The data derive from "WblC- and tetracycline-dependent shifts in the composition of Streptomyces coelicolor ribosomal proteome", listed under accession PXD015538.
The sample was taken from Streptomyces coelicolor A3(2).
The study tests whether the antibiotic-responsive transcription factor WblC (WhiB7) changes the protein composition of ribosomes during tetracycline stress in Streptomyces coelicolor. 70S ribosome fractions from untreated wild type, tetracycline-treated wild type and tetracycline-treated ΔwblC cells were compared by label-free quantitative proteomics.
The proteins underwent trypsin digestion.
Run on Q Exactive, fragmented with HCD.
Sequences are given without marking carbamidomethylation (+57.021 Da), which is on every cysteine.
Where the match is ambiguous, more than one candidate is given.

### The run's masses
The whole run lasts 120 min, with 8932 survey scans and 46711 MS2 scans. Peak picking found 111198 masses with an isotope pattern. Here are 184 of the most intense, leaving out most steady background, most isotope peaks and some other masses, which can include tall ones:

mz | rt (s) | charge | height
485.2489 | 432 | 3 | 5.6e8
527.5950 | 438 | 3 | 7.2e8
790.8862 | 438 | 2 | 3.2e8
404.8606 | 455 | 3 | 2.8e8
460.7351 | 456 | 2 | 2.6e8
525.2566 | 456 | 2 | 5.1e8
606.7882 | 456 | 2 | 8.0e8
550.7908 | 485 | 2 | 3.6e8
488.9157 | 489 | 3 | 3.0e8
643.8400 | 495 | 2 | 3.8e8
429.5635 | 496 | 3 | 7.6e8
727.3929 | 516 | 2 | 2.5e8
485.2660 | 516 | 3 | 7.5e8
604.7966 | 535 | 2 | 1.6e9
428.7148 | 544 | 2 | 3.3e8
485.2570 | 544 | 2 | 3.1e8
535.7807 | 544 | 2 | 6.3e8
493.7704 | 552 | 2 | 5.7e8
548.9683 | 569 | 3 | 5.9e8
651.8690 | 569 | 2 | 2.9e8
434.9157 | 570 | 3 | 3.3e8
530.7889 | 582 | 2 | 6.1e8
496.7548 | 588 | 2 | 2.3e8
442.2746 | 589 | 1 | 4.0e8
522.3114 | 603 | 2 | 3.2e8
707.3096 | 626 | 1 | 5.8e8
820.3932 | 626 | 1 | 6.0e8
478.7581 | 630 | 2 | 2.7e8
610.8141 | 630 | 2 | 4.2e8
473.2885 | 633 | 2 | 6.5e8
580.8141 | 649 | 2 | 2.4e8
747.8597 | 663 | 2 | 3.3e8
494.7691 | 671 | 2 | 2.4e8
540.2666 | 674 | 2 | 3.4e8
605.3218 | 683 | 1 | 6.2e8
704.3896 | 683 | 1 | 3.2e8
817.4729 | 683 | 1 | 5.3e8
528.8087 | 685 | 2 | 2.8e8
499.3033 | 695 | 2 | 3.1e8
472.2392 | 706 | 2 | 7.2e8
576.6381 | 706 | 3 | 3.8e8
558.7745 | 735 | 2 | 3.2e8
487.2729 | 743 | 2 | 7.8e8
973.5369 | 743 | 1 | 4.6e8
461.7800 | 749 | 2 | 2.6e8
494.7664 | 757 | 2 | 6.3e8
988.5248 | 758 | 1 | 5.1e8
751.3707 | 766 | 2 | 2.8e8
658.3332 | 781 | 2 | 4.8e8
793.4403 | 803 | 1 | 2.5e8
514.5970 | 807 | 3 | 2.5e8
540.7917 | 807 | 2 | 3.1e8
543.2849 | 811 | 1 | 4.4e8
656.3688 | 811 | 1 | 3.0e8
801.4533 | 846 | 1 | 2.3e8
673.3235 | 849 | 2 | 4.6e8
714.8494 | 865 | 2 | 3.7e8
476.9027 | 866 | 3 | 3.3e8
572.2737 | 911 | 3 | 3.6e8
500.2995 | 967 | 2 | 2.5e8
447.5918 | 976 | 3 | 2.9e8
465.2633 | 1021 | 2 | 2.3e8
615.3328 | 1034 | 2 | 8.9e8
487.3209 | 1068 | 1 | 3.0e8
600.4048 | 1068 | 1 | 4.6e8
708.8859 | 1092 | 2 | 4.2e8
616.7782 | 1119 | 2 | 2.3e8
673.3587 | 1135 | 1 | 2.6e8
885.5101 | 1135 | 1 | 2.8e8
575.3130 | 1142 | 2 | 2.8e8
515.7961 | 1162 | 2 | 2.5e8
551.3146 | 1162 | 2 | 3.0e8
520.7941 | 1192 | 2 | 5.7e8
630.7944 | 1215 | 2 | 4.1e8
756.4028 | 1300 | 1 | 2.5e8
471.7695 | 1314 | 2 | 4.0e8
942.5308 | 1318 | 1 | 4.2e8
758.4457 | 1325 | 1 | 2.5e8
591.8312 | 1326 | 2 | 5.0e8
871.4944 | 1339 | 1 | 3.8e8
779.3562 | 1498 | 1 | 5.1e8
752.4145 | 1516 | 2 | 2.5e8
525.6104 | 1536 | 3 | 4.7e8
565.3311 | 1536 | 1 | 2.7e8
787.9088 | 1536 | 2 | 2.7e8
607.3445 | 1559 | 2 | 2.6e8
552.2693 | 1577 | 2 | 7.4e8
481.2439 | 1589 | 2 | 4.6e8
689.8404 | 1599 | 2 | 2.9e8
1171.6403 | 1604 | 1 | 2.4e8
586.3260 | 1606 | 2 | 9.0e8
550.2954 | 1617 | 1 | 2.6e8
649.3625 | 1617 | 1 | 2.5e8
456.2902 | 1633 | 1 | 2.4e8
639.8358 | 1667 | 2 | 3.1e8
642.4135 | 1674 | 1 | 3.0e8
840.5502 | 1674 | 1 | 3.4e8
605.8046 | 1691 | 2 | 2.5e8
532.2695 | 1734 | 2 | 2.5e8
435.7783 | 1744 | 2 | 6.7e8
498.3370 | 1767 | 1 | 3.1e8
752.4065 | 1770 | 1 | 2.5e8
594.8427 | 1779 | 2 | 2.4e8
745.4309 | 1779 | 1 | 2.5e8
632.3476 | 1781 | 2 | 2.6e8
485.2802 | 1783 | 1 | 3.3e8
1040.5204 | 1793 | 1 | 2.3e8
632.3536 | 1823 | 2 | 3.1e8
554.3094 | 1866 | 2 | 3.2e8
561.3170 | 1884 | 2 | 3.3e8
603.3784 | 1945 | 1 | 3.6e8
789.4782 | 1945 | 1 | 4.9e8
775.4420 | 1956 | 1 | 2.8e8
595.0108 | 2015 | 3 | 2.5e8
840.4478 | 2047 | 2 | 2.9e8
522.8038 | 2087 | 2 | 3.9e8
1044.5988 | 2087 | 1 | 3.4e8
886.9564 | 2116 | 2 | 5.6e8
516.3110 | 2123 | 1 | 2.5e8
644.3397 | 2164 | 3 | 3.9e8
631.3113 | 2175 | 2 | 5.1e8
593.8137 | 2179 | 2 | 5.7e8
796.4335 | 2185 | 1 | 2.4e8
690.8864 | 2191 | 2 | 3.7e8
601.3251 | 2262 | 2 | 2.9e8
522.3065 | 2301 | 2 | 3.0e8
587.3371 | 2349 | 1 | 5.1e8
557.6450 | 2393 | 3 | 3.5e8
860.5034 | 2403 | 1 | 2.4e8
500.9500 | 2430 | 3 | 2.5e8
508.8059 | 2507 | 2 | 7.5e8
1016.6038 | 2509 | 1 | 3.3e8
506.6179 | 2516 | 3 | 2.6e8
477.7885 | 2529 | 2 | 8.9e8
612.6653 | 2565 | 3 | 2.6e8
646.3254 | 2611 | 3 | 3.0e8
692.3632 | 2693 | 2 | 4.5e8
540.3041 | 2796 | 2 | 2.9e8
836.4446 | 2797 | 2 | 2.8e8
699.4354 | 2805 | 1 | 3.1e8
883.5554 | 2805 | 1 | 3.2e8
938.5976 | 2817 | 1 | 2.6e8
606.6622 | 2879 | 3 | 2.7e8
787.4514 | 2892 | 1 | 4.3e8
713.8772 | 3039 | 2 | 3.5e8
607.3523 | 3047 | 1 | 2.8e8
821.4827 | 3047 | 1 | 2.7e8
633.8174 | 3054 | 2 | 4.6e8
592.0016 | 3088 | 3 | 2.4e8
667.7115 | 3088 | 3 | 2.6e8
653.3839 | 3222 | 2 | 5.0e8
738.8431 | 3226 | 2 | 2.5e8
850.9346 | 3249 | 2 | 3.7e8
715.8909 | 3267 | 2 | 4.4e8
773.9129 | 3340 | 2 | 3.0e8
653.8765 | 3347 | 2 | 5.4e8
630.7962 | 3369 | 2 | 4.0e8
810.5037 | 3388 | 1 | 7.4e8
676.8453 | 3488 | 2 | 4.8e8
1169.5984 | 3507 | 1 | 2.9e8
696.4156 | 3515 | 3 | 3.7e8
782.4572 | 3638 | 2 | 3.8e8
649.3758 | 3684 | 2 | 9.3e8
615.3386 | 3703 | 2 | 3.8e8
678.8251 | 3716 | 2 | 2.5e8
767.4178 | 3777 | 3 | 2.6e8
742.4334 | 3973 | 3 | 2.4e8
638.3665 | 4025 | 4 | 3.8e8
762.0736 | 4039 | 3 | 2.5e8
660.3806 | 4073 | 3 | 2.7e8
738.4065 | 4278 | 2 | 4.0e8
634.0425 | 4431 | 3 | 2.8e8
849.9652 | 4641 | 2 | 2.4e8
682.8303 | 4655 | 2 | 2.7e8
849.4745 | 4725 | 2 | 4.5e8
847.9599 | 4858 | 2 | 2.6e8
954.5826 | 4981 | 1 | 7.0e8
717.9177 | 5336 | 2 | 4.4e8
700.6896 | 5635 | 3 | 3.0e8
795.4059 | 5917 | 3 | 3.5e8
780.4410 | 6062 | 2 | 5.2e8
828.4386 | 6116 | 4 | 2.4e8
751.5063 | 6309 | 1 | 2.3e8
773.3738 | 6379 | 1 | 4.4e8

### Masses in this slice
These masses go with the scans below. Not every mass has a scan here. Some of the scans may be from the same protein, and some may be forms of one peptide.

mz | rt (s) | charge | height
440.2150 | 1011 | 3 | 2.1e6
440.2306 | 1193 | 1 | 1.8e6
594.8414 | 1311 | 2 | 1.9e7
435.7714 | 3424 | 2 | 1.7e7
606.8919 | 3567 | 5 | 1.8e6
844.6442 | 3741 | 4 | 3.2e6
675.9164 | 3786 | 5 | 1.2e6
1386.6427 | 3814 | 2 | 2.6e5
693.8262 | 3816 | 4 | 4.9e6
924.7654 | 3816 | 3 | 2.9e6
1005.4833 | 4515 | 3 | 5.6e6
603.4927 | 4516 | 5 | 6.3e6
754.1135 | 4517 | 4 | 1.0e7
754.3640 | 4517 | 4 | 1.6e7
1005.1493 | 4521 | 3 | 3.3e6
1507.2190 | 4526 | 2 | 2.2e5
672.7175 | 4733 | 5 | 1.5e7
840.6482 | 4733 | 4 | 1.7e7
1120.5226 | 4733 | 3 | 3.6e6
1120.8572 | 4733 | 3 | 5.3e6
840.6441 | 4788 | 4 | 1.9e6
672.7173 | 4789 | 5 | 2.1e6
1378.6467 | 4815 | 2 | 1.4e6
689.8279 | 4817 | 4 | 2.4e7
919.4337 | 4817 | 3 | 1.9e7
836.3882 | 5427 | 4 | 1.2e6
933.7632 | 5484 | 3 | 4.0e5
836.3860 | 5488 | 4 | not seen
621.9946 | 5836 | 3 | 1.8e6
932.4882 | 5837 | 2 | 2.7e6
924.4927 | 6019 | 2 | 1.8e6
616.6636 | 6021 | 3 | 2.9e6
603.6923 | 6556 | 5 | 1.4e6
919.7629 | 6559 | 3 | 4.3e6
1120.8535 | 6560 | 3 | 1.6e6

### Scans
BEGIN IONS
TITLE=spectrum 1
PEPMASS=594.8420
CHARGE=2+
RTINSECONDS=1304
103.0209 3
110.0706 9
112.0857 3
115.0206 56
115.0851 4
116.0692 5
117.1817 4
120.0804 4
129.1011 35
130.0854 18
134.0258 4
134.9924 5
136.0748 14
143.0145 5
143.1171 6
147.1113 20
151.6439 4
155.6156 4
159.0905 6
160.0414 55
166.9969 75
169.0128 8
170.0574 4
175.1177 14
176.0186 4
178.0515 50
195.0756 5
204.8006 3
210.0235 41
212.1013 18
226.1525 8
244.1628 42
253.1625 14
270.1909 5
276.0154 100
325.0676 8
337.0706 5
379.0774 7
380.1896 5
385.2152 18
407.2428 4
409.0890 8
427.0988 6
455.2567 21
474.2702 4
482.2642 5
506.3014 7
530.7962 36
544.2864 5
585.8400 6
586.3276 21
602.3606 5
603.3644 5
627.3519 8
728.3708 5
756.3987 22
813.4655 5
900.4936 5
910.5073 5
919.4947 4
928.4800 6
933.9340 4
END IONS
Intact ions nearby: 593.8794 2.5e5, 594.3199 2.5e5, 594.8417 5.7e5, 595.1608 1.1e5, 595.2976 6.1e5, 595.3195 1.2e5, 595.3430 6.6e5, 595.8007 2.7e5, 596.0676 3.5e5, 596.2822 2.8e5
Call: IRDFRGLSPK (confidence 90%)
Ions assigned:
y2 244.1628
y1-H2O 129.1011
parent-NH3^2 586.3276
y1 147.1113
y1-NH3 130.0854
b3 385.2152
b2-NH3 253.1625
y2-H2O 226.1525
parent-H2O^2 585.8400
b6-NH3 728.3708
b2 270.1909
y8 919.4947
imm F 120.0804
imm R-NH3 112.0857

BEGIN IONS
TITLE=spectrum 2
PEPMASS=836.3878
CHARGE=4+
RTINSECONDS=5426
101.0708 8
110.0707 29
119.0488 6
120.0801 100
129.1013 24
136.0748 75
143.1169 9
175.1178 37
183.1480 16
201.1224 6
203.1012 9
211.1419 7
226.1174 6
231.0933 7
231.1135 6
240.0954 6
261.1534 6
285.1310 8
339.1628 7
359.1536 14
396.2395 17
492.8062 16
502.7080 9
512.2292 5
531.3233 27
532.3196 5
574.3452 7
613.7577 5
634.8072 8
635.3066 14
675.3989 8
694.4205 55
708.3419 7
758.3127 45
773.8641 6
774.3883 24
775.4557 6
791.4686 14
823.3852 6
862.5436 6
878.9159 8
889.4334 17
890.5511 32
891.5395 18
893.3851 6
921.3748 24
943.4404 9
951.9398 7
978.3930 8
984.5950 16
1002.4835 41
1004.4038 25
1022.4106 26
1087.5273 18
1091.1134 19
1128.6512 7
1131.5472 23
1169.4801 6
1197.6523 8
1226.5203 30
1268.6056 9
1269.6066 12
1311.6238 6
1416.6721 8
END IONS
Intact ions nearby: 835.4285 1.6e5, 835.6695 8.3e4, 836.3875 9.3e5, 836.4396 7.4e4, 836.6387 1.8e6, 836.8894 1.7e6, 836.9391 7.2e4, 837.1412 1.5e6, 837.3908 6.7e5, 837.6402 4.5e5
Call: [Gln->pyro-Glu]-QFDGRGNYTFGLTEQVMFHEIDQDKIDR (confidence 99%)
Ions assigned:
imm F 120.0801
imm Y 136.0748
b7 758.3127
y16^2 1002.4835
y1 175.1178
b11 1226.5203
imm H 110.0707
y4 531.3233
b9 1022.4106
b9-H2O 1004.4038
b8 921.3748
y19^3 774.3883
y9 1131.5472
y18^2 1087.5273
y7 889.4334
internal TEQ 359.1536
y10 M+1 1269.6066
internal TE-CO 203.1012
b9-H2O^2 502.7080
y15-NH3^2 943.4404
y10 1268.6056
y10^2 634.8072
y14-NH3^2 878.9159
b5-H2O^2 285.1310
imm Q 101.0708
y15^2 951.9398
y11^2 708.3419
internal TE 231.0933
a2 231.1135
y13^2 823.3852
b10 1169.4801
y12^2 773.8641
a8 893.3851
b11^2 613.7577

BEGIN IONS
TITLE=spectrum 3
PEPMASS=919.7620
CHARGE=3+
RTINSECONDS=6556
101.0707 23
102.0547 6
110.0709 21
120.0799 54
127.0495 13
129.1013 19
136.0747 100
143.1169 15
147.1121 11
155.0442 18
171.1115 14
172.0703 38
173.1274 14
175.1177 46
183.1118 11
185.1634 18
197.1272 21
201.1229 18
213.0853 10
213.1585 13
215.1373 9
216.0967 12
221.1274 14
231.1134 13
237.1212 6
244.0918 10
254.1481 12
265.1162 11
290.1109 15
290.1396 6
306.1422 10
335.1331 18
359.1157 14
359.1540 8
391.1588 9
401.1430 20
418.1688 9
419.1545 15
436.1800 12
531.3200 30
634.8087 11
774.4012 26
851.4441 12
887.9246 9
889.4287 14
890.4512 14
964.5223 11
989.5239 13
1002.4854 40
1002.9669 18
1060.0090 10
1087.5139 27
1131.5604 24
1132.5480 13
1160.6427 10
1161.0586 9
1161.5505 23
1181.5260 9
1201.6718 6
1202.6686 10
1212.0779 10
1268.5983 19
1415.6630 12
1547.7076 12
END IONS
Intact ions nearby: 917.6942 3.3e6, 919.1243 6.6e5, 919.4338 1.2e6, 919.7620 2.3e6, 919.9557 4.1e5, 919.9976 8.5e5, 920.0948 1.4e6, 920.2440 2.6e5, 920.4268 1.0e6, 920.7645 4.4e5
Relative to scan 2, this peptide measures about 585.26 Da lighter. The peaks in common include scan 2's y1, y4, y7, y9, y10 and y10^2.
Call: GNYTFGLTEQ[Deamidated]VMFHEIDQDKIDR (confidence 70%); or something unlisted (confidence 30%)
Ions assigned:
imm Y 136.0747
imm F 120.0799
y1 175.1177
b2 172.0703
y4 531.3200
y6 774.4012
y9 1131.5604
y19^2 1161.5505
imm Q 101.0707
internal LT-H2O 197.1272
imm H 110.0709
y10 1268.5983
b2-NH3 155.0442
b3 335.1331
y16^2 1002.9669
b4-NH3 419.1545
internal GL-CO 143.1169
internal DQD 359.1157
y7 889.4287
internal GL 171.1115
internal VM 231.1134
internal DQ-CO 216.0967
y11 1415.6630
b4 436.1800
internal YT 265.1162
y10^2 634.8087
internal DQ 244.0918
internal TFG 306.1422
y20^2 1212.0779
internal LT 215.1373
b4-H2O 418.1688
y14^2 887.9246
y2 290.1396
imm E 102.0547
internal YT-CO 237.1212

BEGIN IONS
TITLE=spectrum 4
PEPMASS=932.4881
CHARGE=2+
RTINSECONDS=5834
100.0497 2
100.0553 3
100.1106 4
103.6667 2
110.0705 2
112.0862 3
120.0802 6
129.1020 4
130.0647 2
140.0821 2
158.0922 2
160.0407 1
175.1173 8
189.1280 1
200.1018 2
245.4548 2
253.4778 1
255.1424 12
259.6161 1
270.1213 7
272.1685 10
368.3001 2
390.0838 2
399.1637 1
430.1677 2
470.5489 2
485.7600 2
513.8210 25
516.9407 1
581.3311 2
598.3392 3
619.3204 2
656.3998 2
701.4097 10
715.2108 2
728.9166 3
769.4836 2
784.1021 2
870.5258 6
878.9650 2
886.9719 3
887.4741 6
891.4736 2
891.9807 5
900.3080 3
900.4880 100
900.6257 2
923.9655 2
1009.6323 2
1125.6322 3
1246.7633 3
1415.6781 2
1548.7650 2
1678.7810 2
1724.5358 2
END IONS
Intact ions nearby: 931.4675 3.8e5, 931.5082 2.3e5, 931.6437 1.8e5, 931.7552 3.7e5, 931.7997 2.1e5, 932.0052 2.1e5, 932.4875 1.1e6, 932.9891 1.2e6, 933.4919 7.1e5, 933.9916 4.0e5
Call: M[Oxidation]WEFLDRTLSLALPR (confidence 99%)
Ions assigned:
parent-CH4SO^2 900.4880
y9^2 513.8210
y2-NH3 255.1424
y2 272.1685
y12^2 701.4097
y1 175.1173
b2-CH4SO 270.1213
imm F 120.0802
y8 870.5258
imm R-NH3 112.0862
parent-NH3^2 923.9655
y7 769.4836
y6 656.3998
y1-NH3 158.0922
b3-CH4SO 399.1637

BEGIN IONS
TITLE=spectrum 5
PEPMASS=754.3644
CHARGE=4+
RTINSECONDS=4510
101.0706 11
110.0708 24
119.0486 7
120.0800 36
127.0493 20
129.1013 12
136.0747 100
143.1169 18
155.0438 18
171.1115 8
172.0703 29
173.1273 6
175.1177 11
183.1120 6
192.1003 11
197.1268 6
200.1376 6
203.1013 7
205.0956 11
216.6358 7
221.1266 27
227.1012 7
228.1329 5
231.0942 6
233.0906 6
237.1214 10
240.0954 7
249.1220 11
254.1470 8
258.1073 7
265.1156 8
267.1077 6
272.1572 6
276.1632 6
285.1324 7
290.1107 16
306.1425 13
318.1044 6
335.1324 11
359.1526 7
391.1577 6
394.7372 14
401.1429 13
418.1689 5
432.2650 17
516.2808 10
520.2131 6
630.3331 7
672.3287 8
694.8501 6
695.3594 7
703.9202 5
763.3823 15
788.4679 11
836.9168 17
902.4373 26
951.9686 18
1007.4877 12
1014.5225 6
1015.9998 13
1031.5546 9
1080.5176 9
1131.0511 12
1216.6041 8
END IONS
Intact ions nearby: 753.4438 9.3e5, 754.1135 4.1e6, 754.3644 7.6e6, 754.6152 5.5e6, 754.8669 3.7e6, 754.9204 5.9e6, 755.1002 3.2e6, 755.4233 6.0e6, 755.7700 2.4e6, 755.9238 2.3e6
Call: GNYTFGLTEQVMFHEIDQDKIDRTR with an M+1 precursor (confidence 99%)
Ions assigned:
imm Y 136.0747
imm F 120.0800
b2 172.0703
internal TF-CO 221.1266
y14^2 902.4373
imm H 110.0708
b2-NH3 155.0438
y15^2 951.9686
internal GL-CO 143.1169
y13^2 836.9168
y3 432.2650
y12^2 763.3823
y6^2 394.7372
internal TFG 306.1425
y16^2 1015.9998
y16-NH3^2 1007.4877
y18^2 1131.0511
imm Q 101.0706
internal FG 205.0956
b3 335.1324
internal TF 249.1220
y1 175.1177
y6 788.4679
y8^2 516.2808
internal YT-CO 237.1214
y17^2 1080.5176
y8 1031.5546
internal GL 171.1115
internal GLT-H2O 254.1470
internal YT 265.1156
internal TE-CO 203.1013
y10^2 630.3331
internal TEQ 359.1526
internal EQ-H2O 240.0954
internal EQ 258.1073
internal FH 285.1324
y3^2 216.6358
y8-NH3 1014.5225
y11^2 694.8501
internal GLT 272.1572
y2 276.1632
internal TE 231.0942
internal QV-CO 200.1376
b3-NH3 318.1044
internal HE 267.1077
b4-H2O 418.1689
internal QV 228.1329

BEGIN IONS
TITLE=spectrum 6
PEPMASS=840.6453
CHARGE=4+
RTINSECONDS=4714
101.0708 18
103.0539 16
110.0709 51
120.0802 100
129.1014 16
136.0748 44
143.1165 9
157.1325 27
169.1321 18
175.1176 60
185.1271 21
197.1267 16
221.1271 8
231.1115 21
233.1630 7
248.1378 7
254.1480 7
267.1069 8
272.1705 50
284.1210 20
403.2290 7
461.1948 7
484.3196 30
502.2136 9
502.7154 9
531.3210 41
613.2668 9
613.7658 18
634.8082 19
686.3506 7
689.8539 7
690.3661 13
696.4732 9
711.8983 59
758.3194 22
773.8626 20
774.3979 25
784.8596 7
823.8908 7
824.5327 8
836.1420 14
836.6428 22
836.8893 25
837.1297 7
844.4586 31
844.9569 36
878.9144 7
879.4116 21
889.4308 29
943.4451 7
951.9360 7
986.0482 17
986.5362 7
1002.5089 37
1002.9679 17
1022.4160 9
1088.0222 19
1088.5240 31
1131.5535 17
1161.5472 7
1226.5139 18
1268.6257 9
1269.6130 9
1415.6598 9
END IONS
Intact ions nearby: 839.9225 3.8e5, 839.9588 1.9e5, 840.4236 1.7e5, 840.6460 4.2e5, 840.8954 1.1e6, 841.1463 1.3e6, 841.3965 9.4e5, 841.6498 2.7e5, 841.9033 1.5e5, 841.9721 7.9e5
Against scan 2, the neutral mass is about 17.03 Da heavier. Recurring here: that scan's y1, y4, y7, y9, y10, y10^2, y12^2 and y15^2.
Call: QFDGRGNYTFGLTEQVMFHEIDQDKIDR (confidence 90%)
Ions assigned:
imm F 120.0802
y1 175.1176
imm H 110.0709
imm Y 136.0748
y4 531.3210
y8 1002.5089
y7 889.4308
y6 774.3979
b7-NH3 758.3194
y12^2 773.8626
y10^2 634.8082
a1 101.0708
b11-NH3 1226.5139
b11-NH3^2 613.7658
y9 1131.5535
parent-H2O^4 836.1420
b9-NH3 1022.4160
b11-H2O^2 613.2668
y10 1268.6257
internal HE 267.1069
b8-NH3^2 461.1948
y15^2 951.9360
b14-H2O^2 784.8596
y3 403.2290
a2 248.1378
y15-NH3^2 943.4451
y14-NH3^2 878.9144

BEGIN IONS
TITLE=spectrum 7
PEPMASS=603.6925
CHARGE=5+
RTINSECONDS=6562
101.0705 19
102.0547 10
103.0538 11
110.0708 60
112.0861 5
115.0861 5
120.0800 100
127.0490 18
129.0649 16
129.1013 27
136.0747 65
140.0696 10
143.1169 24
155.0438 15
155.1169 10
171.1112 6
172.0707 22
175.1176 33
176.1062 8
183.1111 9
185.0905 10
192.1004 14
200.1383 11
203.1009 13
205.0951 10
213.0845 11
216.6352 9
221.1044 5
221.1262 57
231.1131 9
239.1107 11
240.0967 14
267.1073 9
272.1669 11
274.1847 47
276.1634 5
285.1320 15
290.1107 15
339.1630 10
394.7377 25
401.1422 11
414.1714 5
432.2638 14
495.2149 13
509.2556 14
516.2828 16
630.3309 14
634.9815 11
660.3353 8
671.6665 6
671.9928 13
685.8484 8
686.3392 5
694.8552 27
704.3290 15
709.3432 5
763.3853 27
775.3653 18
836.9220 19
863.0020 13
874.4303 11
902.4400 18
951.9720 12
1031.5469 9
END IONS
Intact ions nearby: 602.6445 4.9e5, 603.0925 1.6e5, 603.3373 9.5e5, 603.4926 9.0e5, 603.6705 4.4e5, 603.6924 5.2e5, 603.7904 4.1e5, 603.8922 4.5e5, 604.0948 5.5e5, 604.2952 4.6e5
Call: GNYTFGLTEQVMFHEIDQDKIDRTR with an M+1 precursor (confidence 98%)
Ions assigned:
imm F 120.0800
imm Y 136.0747
imm H 110.0708
y1 175.1176
y11^2 694.8552
y12^2 763.3853
y6^2 394.7377
internal GL-CO 143.1169
b2 172.0707
y13^2 836.9220
imm Q 101.0705
y14^2 902.4400
y8^2 516.2828
b2-NH3 155.0438
internal FH 285.1320
y3 432.2638
y12^3 509.2556
y10^2 630.3309
internal HEID 495.2149
y15^2 951.9720
internal HE-CO 239.1107
y15^3 634.9815
internal FG 205.0951
imm E 102.0547
y3^2 216.6352
internal VM 231.1131
y8 1031.5469
internal HE 267.1073
y11-H2O^2 685.8484
internal GL 171.1112
y11-NH3^2 686.3392
y2 276.1634
internal FHE 414.1714
imm R-NH3 112.0861

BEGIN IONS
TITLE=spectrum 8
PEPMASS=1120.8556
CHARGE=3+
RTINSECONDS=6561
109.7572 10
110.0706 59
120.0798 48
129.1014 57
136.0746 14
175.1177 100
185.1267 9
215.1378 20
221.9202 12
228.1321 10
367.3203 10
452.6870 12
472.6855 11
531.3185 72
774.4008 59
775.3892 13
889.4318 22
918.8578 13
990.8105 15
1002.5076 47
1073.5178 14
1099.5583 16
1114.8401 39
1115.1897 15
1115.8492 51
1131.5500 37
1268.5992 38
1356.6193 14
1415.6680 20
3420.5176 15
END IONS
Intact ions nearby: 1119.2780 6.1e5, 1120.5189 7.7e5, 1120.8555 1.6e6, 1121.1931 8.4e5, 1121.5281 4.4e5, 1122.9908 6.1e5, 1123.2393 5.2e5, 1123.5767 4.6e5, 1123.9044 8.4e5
Call: QFDGRGNYTFGLTEQVMFHEIDQDKIDR with an M+1 precursor (confidence 85%); or something unlisted (confidence 15%)
Ions assigned:
y1 175.1177
y4 531.3185
imm H 110.0706
y6 774.4008
imm F 120.0798
y8 1002.5076
parent-NH3^3 1114.8401
y10 1268.5992
y9 1131.5500
y7 889.4318
internal LT 215.1378
y11 1415.6680
b12 1356.6193
imm Y 136.0746
internal QV 228.1321

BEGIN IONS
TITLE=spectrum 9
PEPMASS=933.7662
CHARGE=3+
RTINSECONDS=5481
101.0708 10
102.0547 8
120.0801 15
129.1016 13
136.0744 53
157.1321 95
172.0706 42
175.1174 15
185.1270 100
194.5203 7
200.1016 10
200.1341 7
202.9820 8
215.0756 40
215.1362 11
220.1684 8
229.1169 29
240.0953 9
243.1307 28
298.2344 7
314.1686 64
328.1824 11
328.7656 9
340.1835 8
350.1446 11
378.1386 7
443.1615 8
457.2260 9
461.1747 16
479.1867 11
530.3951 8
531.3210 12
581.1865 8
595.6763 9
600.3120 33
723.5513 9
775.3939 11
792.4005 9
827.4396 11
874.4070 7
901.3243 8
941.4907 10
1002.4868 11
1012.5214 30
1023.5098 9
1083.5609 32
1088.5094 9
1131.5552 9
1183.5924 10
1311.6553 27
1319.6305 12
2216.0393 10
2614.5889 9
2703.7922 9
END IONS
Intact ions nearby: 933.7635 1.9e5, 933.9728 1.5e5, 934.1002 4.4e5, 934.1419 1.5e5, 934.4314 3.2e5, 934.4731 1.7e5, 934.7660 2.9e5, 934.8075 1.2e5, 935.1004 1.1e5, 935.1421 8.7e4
Call: [Carbamyl]-GNYTFGLTEQVMFHEIDQDKIDR (confidence 35%); or something unlisted (confidence 65%)
Ions assigned:
imm Y 136.0744
b2 215.0756
b4-H2O 461.1747
y1 175.1174
imm F 120.0801
y4 531.3210
a3 350.1446
b4 479.1867
imm Q 101.0708
y9 1131.5552
imm E 102.0547
b3 378.1386

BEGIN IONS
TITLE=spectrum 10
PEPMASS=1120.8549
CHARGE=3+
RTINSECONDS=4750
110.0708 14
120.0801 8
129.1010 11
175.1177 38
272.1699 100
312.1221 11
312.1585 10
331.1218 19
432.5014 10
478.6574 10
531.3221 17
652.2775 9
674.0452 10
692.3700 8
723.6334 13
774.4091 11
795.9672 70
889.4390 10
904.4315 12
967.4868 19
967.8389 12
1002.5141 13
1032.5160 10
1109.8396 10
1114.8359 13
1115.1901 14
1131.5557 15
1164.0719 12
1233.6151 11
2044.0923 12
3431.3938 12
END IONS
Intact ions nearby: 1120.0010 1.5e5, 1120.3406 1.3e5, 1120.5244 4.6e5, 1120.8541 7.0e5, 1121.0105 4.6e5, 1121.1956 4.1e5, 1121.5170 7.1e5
Call: QFDGRGNYTFGLTEQVMFHEIDQDKIDR with an M+1 precursor (confidence 40%); or QFDGRGN[Deamidated]YTFGLTEQVMFHEIDQDKIDR (confidence 15%); or something unlisted (confidence 45%)
Ions assigned, assuming the first:
y1 175.1177
y4 531.3221
y9 1131.5557
imm H 110.0708
y8 1002.5141
y6 774.4091
y7 889.4390
imm F 120.0801

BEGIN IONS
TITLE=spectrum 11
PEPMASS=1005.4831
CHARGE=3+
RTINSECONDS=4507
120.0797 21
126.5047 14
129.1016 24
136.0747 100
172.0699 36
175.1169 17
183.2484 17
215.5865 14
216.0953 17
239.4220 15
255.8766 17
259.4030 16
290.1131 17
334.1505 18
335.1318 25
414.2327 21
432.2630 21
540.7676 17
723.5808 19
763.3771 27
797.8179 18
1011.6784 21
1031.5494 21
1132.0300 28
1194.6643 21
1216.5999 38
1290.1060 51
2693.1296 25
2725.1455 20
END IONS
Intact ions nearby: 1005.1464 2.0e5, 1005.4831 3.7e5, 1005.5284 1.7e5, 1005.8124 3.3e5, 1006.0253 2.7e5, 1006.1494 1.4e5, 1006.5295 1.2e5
Call: GNYTFGLTEQVMFHEIDQDKIDRTR with an M+1 precursor (confidence 75%); or GNYTFGLTEQ[Deamidated]VMFHEIDQDKIDRTR (confidence 15%)
Ions assigned, assuming the first:
imm Y 136.0747
b2 172.0699
y12^2 763.3771
b3 335.1318
y3 432.2630
imm F 120.0797
y8 1031.5494
y1 175.1169

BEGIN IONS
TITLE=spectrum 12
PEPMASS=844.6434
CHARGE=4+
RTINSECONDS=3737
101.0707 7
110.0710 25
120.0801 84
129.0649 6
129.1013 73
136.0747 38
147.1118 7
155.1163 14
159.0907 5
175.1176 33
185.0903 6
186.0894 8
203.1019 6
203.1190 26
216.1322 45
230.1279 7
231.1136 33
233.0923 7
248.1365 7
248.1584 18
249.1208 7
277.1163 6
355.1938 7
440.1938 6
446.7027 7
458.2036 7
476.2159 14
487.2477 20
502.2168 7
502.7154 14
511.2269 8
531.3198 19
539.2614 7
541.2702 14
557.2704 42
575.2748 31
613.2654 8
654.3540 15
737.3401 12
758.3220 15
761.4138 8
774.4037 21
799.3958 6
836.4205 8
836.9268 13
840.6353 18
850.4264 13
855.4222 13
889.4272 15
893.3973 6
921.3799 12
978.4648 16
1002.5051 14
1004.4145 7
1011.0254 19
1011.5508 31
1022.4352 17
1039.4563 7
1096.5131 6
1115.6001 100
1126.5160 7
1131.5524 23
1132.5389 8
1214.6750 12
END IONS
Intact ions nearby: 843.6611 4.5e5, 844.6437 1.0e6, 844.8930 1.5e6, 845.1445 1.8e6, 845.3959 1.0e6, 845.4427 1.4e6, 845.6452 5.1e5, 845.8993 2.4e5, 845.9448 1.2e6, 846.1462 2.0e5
Against scan 6, the neutral mass is about 15.99 Da heavier. The peaks in common include scan 6's y1, y4, y6, y7, y8 and y9.
Call: QFDGRGNYTFGLTEQVM[Oxidation]FHEIDQDKIDR (confidence 90%)
Ions assigned:
imm F 120.0801
y9-H2O^2 557.2704
imm Y 136.0747
y1 175.1176
imm H 110.0710
y9 1131.5524
y6 774.4037
y4 531.3198
b9-NH3 1022.4352
y7 889.4272
b7-NH3 758.3220
y8 1002.5051
b8-NH3 921.3799
b11-H2O^2 613.2654
b9-H2O^2 511.2269
b9 1039.4563
a2 248.1365
a1 101.0707

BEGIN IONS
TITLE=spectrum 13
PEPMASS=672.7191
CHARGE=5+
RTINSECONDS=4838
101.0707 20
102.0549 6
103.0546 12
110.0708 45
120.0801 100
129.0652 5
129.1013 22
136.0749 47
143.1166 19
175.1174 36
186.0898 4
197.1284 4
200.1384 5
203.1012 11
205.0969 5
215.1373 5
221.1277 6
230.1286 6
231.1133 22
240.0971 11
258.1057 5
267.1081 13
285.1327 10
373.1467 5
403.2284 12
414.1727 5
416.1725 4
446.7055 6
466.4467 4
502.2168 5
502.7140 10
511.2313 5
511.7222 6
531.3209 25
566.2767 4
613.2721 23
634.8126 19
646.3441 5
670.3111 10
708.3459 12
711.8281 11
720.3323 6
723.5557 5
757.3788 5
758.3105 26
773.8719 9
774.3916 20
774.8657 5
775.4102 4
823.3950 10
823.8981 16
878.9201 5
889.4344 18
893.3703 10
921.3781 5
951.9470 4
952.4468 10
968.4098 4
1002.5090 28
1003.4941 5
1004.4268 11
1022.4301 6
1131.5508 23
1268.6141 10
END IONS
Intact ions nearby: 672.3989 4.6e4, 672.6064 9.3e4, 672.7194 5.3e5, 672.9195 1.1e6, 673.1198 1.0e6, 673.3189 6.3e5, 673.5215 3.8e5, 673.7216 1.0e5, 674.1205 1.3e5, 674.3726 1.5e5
The same neutral mass as scan 6, in a different charge state, but 2 min later. The peaks in common include that scan's y4, y7, y8, y9, y10, y10^2, y12^2 and y15^2.
Call: QFDGRGNYTFGLTEQVMFHEIDQDKIDR (confidence 90%)
Ions assigned:
imm F 120.0801
imm Y 136.0749
imm H 110.0708
y1 175.1174
y8 1002.5090
b7-NH3 758.3105
y4 531.3209
y9 1131.5508
b11-H2O^2 613.2721
internal VM 231.1133
y19^3 774.3916
a1 101.0707
y10^2 634.8126
y7 889.4344
y13^2 M+1 823.8981
internal HE 267.1081
y3 403.2284
y11^2 708.3459
internal EQ-H2O 240.0971
y13^2 823.3950
internal FH 285.1327
b12-NH3^2 670.3111
y10 1268.6141
y15^2 M+1 952.4468
y12^2 773.8719
imm E 102.0549
b9-NH3^2 511.7222
b13-H2O^2 720.3323
b9-NH3 1022.4301
internal FG 205.0969
internal FHE 414.1727
b3-H2O 373.1467
y6-NH3 757.3788
b8-NH3 921.3781
b9-H2O^2 511.2313
internal LT 215.1373
y14-NH3^2 878.9201
y5 646.3441
internal EQ 258.1057
internal MFH 416.1725
y15^2 951.9470
y9^2 566.2767
internal LT-H2O 197.1284

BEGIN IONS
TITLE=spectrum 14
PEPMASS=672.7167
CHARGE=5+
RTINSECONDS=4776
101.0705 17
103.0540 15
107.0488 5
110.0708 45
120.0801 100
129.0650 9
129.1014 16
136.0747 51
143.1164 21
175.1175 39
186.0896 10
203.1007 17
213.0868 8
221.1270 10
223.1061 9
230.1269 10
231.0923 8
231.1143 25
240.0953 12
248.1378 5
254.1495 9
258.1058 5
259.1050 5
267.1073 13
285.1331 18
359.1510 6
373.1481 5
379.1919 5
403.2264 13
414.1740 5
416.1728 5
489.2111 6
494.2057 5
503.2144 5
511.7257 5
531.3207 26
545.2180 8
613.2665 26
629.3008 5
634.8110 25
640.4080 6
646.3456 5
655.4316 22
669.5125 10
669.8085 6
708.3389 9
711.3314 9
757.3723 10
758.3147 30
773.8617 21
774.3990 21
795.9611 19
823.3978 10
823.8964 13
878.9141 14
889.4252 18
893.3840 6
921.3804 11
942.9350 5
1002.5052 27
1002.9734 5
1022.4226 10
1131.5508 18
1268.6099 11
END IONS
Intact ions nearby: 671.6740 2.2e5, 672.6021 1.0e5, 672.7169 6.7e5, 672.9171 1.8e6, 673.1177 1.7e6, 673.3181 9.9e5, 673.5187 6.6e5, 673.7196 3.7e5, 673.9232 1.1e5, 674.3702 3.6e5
Same neutral mass as scan 6, at another charge. Recurring here: scan 6's y4, y6, y7, y8, y9, y10, y10^2 and y12^2.
Call: QFDGRGNYTFGLTEQVMFHEIDQDKIDR (confidence 90%)
Ions assigned:
imm F 120.0801
imm Y 136.0747
imm H 110.0708
y1 175.1175
b7-NH3 758.3147
y8 1002.5052
b11-H2O^2 613.2665
y4 531.3207
internal VM 231.1143
y10^2 634.8110
y12^2 773.8617
y6 774.3990
y7 889.4252
y9 1131.5508
internal FH 285.1331
a1 101.0705
y14-NH3^2 878.9141
y3 403.2264
y13^2 M+1 823.8964
internal HE 267.1073
internal EQ-H2O 240.0953
b8-NH3 921.3804
y10 1268.6099
y6-NH3 757.3723
y13^2 823.3978
b9-NH3 1022.4226
y11^2 708.3389
b12-H2O^2 669.8085
internal TEQ 359.1510
y6-NH3^2 379.1919
internal FHE 414.1740
internal EQ 258.1058
b2-NH3 259.1050
y5 646.3456
y15-H2O^2 942.9350
internal MFH 416.1728
b3-H2O 373.1481
a2 248.1378

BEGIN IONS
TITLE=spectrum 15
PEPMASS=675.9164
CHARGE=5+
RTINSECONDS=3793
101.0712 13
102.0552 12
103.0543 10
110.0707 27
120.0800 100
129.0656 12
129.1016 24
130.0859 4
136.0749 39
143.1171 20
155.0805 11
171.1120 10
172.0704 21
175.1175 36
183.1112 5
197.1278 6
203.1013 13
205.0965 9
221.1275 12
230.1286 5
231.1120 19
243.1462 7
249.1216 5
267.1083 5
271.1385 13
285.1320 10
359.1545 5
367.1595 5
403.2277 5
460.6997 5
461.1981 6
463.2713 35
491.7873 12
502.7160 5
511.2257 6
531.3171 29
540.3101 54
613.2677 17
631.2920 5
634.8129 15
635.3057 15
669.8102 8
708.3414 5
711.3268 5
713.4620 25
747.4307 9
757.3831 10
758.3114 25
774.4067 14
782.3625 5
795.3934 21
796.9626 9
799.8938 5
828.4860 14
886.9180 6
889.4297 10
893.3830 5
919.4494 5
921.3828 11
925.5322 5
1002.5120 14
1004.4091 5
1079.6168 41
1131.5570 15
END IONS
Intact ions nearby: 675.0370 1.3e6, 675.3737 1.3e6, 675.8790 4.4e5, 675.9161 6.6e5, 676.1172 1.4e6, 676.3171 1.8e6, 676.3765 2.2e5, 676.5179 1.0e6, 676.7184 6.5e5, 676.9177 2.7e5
Same neutral mass as scan 12, at another charge. Recurring here: that scan's y1, y4, y6, y7, y8 and y9.
Call: QFDGRGNYTFGLTEQVM[Oxidation]FHEIDQDKIDR (confidence 90%)
Ions assigned:
imm F 120.0800
imm Y 136.0749
y1 175.1175
y4 531.3171
imm H 110.0707
b7-NH3 758.3114
internal GN 172.0704
internal GL-CO 143.1171
internal TF-H2O 231.1120
b11-H2O^2 613.2677
y9 1131.5570
y10^2 634.8129
y8 1002.5120
y6 774.4067
a1 101.0712
internal TF-CO 221.1275
imm E 102.0552
b8-NH3 921.3828
internal FH 285.1320
y7 889.4297
y6-NH3 757.3831
internal GL 171.1120
internal FG 205.0965
b12-H2O^2 669.8102
b8-NH3^2 461.1981
y14-NH3^2 886.9180
b9-H2O^2 511.2257
internal TEQ 359.1545
y3 403.2277
y11^2 708.3414
b8-H2O^2 460.6997
internal TF 249.1216
internal HE 267.1083

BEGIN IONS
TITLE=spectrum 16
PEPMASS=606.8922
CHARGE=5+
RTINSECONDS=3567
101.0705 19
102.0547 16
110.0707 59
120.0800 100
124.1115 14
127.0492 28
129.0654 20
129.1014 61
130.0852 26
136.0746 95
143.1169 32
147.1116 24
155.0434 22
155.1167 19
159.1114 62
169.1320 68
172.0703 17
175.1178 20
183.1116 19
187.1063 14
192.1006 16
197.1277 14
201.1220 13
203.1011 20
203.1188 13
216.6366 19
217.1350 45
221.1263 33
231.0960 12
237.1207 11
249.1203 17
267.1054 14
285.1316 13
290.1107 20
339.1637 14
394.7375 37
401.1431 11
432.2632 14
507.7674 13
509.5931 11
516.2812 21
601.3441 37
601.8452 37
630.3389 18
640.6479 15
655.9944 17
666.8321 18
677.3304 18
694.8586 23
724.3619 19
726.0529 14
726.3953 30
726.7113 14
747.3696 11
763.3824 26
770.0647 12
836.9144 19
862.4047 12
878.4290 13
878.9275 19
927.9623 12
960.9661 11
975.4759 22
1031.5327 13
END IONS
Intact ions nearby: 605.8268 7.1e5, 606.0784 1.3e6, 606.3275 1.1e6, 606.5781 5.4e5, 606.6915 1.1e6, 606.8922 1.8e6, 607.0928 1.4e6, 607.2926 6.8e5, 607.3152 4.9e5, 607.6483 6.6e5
Call: GNYTFGLTEQVM[Oxidation]FHEIDQDKIDRTR with an M+1 precursor (confidence 90%)
Ions assigned:
imm F 120.0800
imm Y 136.0746
imm H 110.0707
y6^2 394.7375
y12^2 763.3824
y11^2 694.8586
b2-NH3 155.0434
y8^2 516.2812
y1 175.1178
y3^2 216.6366
y13^2 836.9144
imm Q 101.0705
y10^2 630.3389
b2 172.0703
imm E 102.0547
y3 432.2632
y8 1031.5327
y8-NH3^2 507.7674

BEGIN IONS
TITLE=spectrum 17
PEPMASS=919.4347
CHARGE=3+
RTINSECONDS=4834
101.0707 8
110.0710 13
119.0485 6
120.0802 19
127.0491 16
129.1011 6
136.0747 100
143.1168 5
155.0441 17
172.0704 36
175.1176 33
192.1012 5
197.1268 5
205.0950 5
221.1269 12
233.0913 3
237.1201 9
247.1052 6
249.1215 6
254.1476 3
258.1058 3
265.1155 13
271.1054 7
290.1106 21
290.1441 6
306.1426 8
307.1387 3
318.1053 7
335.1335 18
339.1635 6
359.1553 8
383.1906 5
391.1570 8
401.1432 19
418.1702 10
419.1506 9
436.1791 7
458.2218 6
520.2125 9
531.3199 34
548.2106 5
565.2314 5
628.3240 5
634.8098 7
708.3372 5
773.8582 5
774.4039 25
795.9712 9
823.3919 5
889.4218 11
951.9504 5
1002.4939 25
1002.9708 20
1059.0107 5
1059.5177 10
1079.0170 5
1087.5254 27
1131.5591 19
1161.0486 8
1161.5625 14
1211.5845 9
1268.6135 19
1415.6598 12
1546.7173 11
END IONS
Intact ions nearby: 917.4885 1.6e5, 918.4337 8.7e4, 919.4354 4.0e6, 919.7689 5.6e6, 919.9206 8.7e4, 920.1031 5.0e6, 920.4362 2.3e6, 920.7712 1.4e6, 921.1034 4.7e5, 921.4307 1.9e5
Against scan 14, the neutral mass is about 603.26 Da lighter. The peaks in common include that scan's y7, y8, y9, y10, y10^2, y11^2, y12^2 and y13^2.
Call: GNYTFGLTEQVMFHEIDQDKIDR (confidence 99%)
Ions assigned:
imm Y 136.0747
b2 172.0704
y4 531.3199
y1 175.1176
y18^2 1087.5254
y8 1002.4939
y6 774.4039
y9 1131.5591
imm F 120.0802
y10 1268.6135
b3 335.1335
b2-NH3 155.0441
imm H 110.0710
internal YT 265.1155
y11 1415.6598
internal TF-CO 221.1269
y7 889.4218
y12 1546.7173
y17^2 M+1 1059.5177
b4-H2O 418.1702
internal YT-CO 237.1201
y20^2 1211.5845
b4-NH3 419.1506
y19^2 1161.0486
imm Q 101.0707
internal TFG 306.1426
internal TEQ 359.1553
b3-NH3 318.1053
b4 436.1791
y10^2 634.8098
internal YT-H2O 247.1052
internal TEQV 458.2218
internal TF 249.1215
y2 290.1441
y5-H2O 628.3240
y13^2 823.3919
y12^2 773.8582
y15^2 951.9504
internal FG 205.0950
y18-NH3^2 1079.0170
y11^2 708.3372
y17^2 1059.0107
b5-H2O 565.2314
internal EQ 258.1058
a3 307.1387

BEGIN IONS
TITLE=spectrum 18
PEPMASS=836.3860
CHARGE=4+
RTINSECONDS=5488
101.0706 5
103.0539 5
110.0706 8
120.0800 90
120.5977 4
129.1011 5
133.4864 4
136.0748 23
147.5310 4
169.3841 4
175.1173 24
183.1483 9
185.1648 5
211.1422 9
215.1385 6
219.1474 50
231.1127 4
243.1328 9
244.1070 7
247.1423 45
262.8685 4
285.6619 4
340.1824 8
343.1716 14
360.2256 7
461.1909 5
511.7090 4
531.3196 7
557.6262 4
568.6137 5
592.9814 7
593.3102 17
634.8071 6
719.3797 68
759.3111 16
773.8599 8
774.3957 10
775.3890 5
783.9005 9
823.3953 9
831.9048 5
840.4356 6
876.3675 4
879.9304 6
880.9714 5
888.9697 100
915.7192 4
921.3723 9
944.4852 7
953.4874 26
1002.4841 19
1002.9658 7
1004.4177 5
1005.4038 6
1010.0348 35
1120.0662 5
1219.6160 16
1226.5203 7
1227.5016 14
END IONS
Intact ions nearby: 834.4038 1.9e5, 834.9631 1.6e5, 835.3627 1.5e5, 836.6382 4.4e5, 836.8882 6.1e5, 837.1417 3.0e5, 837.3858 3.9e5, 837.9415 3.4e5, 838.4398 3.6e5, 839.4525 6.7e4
Same precursor as scan 2. The peaks in common include scan 2's b8, b11, y1, y4, y10^2, y12^2 and y13^2.
Call: [Gln->pyro-Glu]-QFDGRGNYTFGLTEQVMFHEIDQDKIDR (confidence 90%)
Ions assigned:
imm F 120.0800
y1 175.1173
imm Y 136.0748
y6 774.3957
b8 921.3723
y13^2 823.3953
y12^2 773.8599
imm H 110.0706
y4 531.3196
b11 1226.5203
y10^2 634.8071
b9-NH3 1005.4038
b8^2 461.1909
b9-H2O 1004.4177
imm Q 101.0706
a2 231.1127
b9^2 511.7090

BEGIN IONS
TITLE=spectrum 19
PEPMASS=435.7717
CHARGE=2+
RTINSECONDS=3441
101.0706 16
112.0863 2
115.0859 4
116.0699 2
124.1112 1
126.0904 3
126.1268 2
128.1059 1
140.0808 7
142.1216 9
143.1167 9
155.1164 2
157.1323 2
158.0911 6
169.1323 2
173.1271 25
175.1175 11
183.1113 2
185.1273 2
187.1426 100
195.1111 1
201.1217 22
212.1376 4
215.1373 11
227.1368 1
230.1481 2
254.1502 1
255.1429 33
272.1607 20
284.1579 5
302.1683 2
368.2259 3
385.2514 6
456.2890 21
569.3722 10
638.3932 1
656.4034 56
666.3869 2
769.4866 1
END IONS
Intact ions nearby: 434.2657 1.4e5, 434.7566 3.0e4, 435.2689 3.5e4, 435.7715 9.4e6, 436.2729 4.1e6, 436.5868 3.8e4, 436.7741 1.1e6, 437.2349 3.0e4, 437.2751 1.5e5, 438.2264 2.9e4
Relative to scan 4, this peptide measures about 993.43 Da lighter. The peaks in common include that scan's y1, y6 and y7.
Call: TLSLALPR (confidence 99%)
Ions assigned:
a2 187.1426
y6 656.4034
y2-NH3 255.1429
internal LS-CO 173.1271
internal LS 201.1217
y4 456.2890
internal SLA 272.1607
b2 215.1373
y1 175.1175
y5 569.3722
y3 385.2514
y1-NH3 158.0911
b3-H2O 284.1579
y3-NH3 368.2259
internal LA-CO 157.1323
b3 302.1683
internal LA 185.1273
imm R-NH3 112.0863
internal LS-H2O 183.1113
y6-H2O 638.3932
internal SLA-H2O 254.1502
y7 769.4866

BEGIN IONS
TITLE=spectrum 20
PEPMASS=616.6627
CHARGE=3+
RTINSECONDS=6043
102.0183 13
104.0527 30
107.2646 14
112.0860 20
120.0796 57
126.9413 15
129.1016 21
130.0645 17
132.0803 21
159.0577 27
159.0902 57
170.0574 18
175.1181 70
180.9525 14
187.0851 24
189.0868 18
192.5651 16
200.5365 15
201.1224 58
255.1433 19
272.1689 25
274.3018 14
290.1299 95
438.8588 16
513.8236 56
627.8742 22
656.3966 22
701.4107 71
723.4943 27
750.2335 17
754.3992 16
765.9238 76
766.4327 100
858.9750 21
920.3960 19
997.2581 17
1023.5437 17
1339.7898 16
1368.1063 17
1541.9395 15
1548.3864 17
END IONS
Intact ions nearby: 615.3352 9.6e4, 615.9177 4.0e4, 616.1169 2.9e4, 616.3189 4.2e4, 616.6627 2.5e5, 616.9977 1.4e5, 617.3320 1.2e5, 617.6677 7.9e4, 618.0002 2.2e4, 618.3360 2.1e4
Compared with scan 4, this peptide measures about 16.00 Da lighter. Recurring here: that scan's y1, y2, y6, y9^2 and y12^2.
Call: MWEFLDRTLSLALPR (confidence 99%)
Ions assigned:
a2 290.1299
y13^2 765.9238
y12^2 701.4107
y1 175.1181
internal LS 201.1224
imm W 159.0902
imm F 120.0796
y9^2 513.8236
imm M 104.0527
y2 272.1689
y11^2 627.8742
y6 656.3966
y14^2 858.9750
imm R-NH3 112.0860
y2-NH3 255.1433

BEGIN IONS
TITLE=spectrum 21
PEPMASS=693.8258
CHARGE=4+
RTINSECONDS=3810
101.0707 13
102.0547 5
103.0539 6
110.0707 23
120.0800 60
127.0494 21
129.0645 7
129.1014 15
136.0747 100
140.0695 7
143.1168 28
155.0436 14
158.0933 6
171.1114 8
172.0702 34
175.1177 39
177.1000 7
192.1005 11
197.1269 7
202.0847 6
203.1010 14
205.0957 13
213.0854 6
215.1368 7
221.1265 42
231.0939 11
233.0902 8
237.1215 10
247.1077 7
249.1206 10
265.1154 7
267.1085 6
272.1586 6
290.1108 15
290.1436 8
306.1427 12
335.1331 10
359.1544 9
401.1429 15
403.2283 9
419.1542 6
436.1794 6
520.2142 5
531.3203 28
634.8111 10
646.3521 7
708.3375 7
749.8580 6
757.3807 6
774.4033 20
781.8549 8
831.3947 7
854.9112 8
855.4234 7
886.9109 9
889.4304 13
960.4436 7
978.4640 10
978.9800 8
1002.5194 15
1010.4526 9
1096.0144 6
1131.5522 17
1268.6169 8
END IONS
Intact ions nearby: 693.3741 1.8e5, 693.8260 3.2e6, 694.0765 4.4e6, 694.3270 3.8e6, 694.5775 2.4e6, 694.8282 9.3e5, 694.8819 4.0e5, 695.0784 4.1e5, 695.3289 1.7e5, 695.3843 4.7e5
Compared with scan 17, the neutral mass is about 15.99 Da heavier. Shared peaks include scan 17's y2, y4, y6, y7, y9, y10, y10^2 and y11^2. Moved by the same mass, divided by the ion's charge: that scan's y12^2 to 781.8549, y13^2 to 831.3947.
Call: GNYTFGLTEQVM[Oxidation]FHEIDQDKIDR (confidence 99%)
Ions assigned:
imm Y 136.0747
imm F 120.0800
internal TF-CO 221.1265
y1 175.1177
b2 172.0702
y4 531.3203
internal GL-CO 143.1168
imm H 110.0707
y6 774.4033
y9 1131.5522
y8 1002.5194
b2-NH3 155.0436
internal TE-CO 203.1010
internal FG 205.0957
y7 889.4304
imm Q 101.0707
internal TFG 306.1427
internal TE 231.0939
b3 335.1331
internal YT-CO 237.1215
internal TF 249.1206
y10^2 634.8111
internal TEQ 359.1544
y3 403.2283
y14-NH3^2 886.9109
y10 1268.6169
y2 290.1436
internal GL 171.1114
y12^2 781.8549
y11^2 708.3375
y5 646.3521
internal LT-H2O 197.1269
y13^2 831.3947
internal VM[Oxidation] 247.1077
internal YT 265.1154
internal FG-CO 177.1000
internal LT 215.1368
internal HE 267.1085
y6-NH3 757.3807
y12-CH4SO^2 749.8580
b4 436.1794
b4-NH3 419.1542
internal TE-H2O 213.0854
internal GLT 272.1586
y1-NH3 158.0933
imm E 102.0547

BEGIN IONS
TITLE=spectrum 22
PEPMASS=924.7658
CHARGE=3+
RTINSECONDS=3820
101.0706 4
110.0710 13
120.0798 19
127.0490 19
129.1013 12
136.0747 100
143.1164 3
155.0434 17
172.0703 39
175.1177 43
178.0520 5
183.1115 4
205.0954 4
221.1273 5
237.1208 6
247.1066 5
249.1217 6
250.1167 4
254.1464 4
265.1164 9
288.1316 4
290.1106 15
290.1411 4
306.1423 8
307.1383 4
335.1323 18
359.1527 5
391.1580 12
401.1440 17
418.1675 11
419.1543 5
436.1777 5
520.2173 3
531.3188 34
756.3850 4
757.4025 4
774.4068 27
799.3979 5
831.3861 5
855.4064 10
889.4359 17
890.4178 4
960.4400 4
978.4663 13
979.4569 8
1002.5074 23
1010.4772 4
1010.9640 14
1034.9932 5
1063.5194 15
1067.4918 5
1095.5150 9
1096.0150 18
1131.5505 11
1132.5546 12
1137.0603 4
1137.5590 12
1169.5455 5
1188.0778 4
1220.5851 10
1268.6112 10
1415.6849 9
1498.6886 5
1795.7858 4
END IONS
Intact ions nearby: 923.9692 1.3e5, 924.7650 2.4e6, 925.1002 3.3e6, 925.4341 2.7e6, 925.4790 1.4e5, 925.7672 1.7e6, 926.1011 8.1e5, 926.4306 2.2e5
The same neutral mass as scan 21, in a different charge state and at about the same time. Recurring here: scan 21's y2, y4, y6, y7, y8, y9, y10 and y13^2.
Call: GNYTFGLTEQVM[Oxidation]FHEIDQDKIDR (confidence 99%)
Ions assigned:
imm Y 136.0747
y1 175.1177
b2 172.0703
y4 531.3188
y6 774.4068
y8 1002.5074
imm F 120.0798
y18^2 M+1 1096.0150
b3 335.1323
b2-NH3 155.0434
y7 889.4359
y18-CH4SO^2 1063.5194
imm H 110.0710
y16-CH4SO^2 978.4663
y9 M+1 1132.5546
b4-H2O 418.1675
y9 1131.5505
y10 1268.6112
y18^2 1095.5150
y11 1415.6849
internal YT 265.1164
internal TFG 306.1423
internal TF 249.1217
internal YT-CO 237.1208
internal VM[Oxidation] 247.1066
internal TF-CO 221.1273
b4 436.1777
internal TEQ 359.1527
b4-NH3 419.1543
y13-CH4SO^2 799.3979
y13^2 831.3861
internal FG 205.0954
y6-H2O 756.3850
y16^2 1010.4772
imm Q 101.0706
internal TFG-H2O 288.1316
y2 290.1411
a3 307.1383

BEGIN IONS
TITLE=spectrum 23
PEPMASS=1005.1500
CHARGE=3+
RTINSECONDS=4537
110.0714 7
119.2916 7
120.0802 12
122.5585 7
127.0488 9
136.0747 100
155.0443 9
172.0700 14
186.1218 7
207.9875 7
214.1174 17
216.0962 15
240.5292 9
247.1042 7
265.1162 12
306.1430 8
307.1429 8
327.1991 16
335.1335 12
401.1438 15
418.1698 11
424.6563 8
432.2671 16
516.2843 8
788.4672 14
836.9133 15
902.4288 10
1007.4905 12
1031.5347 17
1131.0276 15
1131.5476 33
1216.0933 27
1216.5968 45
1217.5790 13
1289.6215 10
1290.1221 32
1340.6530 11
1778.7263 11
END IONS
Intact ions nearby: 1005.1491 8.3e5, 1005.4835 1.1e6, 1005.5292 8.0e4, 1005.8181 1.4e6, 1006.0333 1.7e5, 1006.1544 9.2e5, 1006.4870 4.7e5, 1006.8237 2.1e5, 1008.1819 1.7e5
Compared with scan 17, the neutral mass is about 257.15 Da heavier. The peaks in common include scan 17's b2 and b3. Shifted by that mass, divided by the ion's charge: that scan's y1 to 432.2671 (y3 here), y4 to 788.4672 (y6 here), y6 to 1031.5347 (y8 here), y11^2 to 836.9133 (y13^2 here), y12^2 to 902.4288 (y14^2 here).
Call: GNYTFGLTEQVMFHEIDQDKIDRTR (confidence 90%)
Ions assigned:
imm Y 136.0747
y20^2 M+1 1216.5968
y20^2 1216.0933
y8 1031.5347
y3 432.2671
y13^2 836.9133
y18^2 1131.0276
b2 172.0700
y6 788.4672
imm F 120.0802
b3 335.1335
y16-NH3^2 1007.4905
internal YT 265.1162
b4-H2O 418.1698
y21^2 1289.6215
y14^2 902.4288
b2-NH3 155.0443
a3 307.1429
internal TFG 306.1430
y8^2 516.2843
internal YT-H2O 247.1042
imm H 110.0714

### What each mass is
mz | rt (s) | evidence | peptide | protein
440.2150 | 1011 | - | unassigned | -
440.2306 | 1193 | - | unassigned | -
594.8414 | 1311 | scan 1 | IRDFRGLSPK | rplE
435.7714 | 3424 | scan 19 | TLSLALPR | rplE
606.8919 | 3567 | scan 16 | GNYTFGLTEQVM[Oxidation]FHEIDQDKIDRTR with an M+1 precursor | rplE
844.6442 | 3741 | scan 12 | QFDGRGNYTFGLTEQVM[Oxidation]FHEIDQDKIDR | rplE
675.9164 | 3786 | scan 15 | QFDGRGNYTFGLTEQVM[Oxidation]FHEIDQDKIDR | rplE
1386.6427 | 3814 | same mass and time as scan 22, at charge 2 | GNYTFGLTEQVM[Oxidation]FHEIDQDKIDR | rplE
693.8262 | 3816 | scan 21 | GNYTFGLTEQVM[Oxidation]FHEIDQDKIDR | rplE
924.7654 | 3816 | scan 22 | GNYTFGLTEQVM[Oxidation]FHEIDQDKIDR | rplE
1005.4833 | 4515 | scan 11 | GNYTFGLTEQVMFHEIDQDKIDRTR with an M+1 precursor (uncertain) | rplE
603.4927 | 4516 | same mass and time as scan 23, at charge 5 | GNYTFGLTEQVMFHEIDQDKIDRTR | rplE
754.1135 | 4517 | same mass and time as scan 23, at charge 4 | GNYTFGLTEQVMFHEIDQDKIDRTR | rplE
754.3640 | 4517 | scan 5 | GNYTFGLTEQVMFHEIDQDKIDRTR with an M+1 precursor | rplE
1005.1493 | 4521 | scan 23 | GNYTFGLTEQVMFHEIDQDKIDRTR | rplE
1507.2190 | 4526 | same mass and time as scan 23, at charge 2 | GNYTFGLTEQVMFHEIDQDKIDRTR | rplE
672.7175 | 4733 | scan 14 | QFDGRGNYTFGLTEQVMFHEIDQDKIDR | rplE
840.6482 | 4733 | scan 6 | QFDGRGNYTFGLTEQVMFHEIDQDKIDR | rplE
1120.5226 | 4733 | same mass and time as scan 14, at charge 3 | QFDGRGNYTFGLTEQVMFHEIDQDKIDR | rplE
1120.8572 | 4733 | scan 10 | QFDGRGNYTFGLTEQVMFHEIDQDKIDR with an M+1 precursor (only a guess) | rplE, if the peptide is right
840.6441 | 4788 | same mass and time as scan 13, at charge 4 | QFDGRGNYTFGLTEQVMFHEIDQDKIDR | rplE
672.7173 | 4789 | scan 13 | QFDGRGNYTFGLTEQVMFHEIDQDKIDR | rplE
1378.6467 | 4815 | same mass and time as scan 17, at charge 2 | GNYTFGLTEQVMFHEIDQDKIDR | rplE
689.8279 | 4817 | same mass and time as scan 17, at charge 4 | GNYTFGLTEQVMFHEIDQDKIDR | rplE
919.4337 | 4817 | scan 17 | GNYTFGLTEQVMFHEIDQDKIDR | rplE
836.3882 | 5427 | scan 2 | [Gln->pyro-Glu]-QFDGRGNYTFGLTEQVMFHEIDQDKIDR | rplE
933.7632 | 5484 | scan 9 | [Carbamyl]-GNYTFGLTEQVMFHEIDQDKIDR (only a guess) | rplE, if the peptide is right
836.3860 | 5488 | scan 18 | [Gln->pyro-Glu]-QFDGRGNYTFGLTEQVMFHEIDQDKIDR | rplE
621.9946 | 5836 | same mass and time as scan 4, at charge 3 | M[Oxidation]WEFLDRTLSLALPR | rplE
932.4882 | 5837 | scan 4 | M[Oxidation]WEFLDRTLSLALPR | rplE
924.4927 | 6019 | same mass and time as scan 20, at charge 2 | MWEFLDRTLSLALPR | rplE
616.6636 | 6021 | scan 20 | MWEFLDRTLSLALPR | rplE
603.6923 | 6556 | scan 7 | GNYTFGLTEQVMFHEIDQDKIDRTR with an M+1 precursor | rplE
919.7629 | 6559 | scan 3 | GNYTFGLTEQ[Deamidated]VMFHEIDQDKIDR (uncertain) | rplE, if the peptide is right
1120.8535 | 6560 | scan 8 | QFDGRGNYTFGLTEQVMFHEIDQDKIDR with an M+1 precursor | rplE

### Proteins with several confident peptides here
- Scans 1, 2, 4, 5, 6, 7, 8, 11, 12, 13, 14, 15, 16, 17, 18, 19, 20, 21, 22 and 23: 6 peptides of Large ribosomal subunit protein uL5 (rplE, Q9L0C8). These scans cover residues 101-155 of its 185 residues. Scans 3, 9 and 10 may belong here too.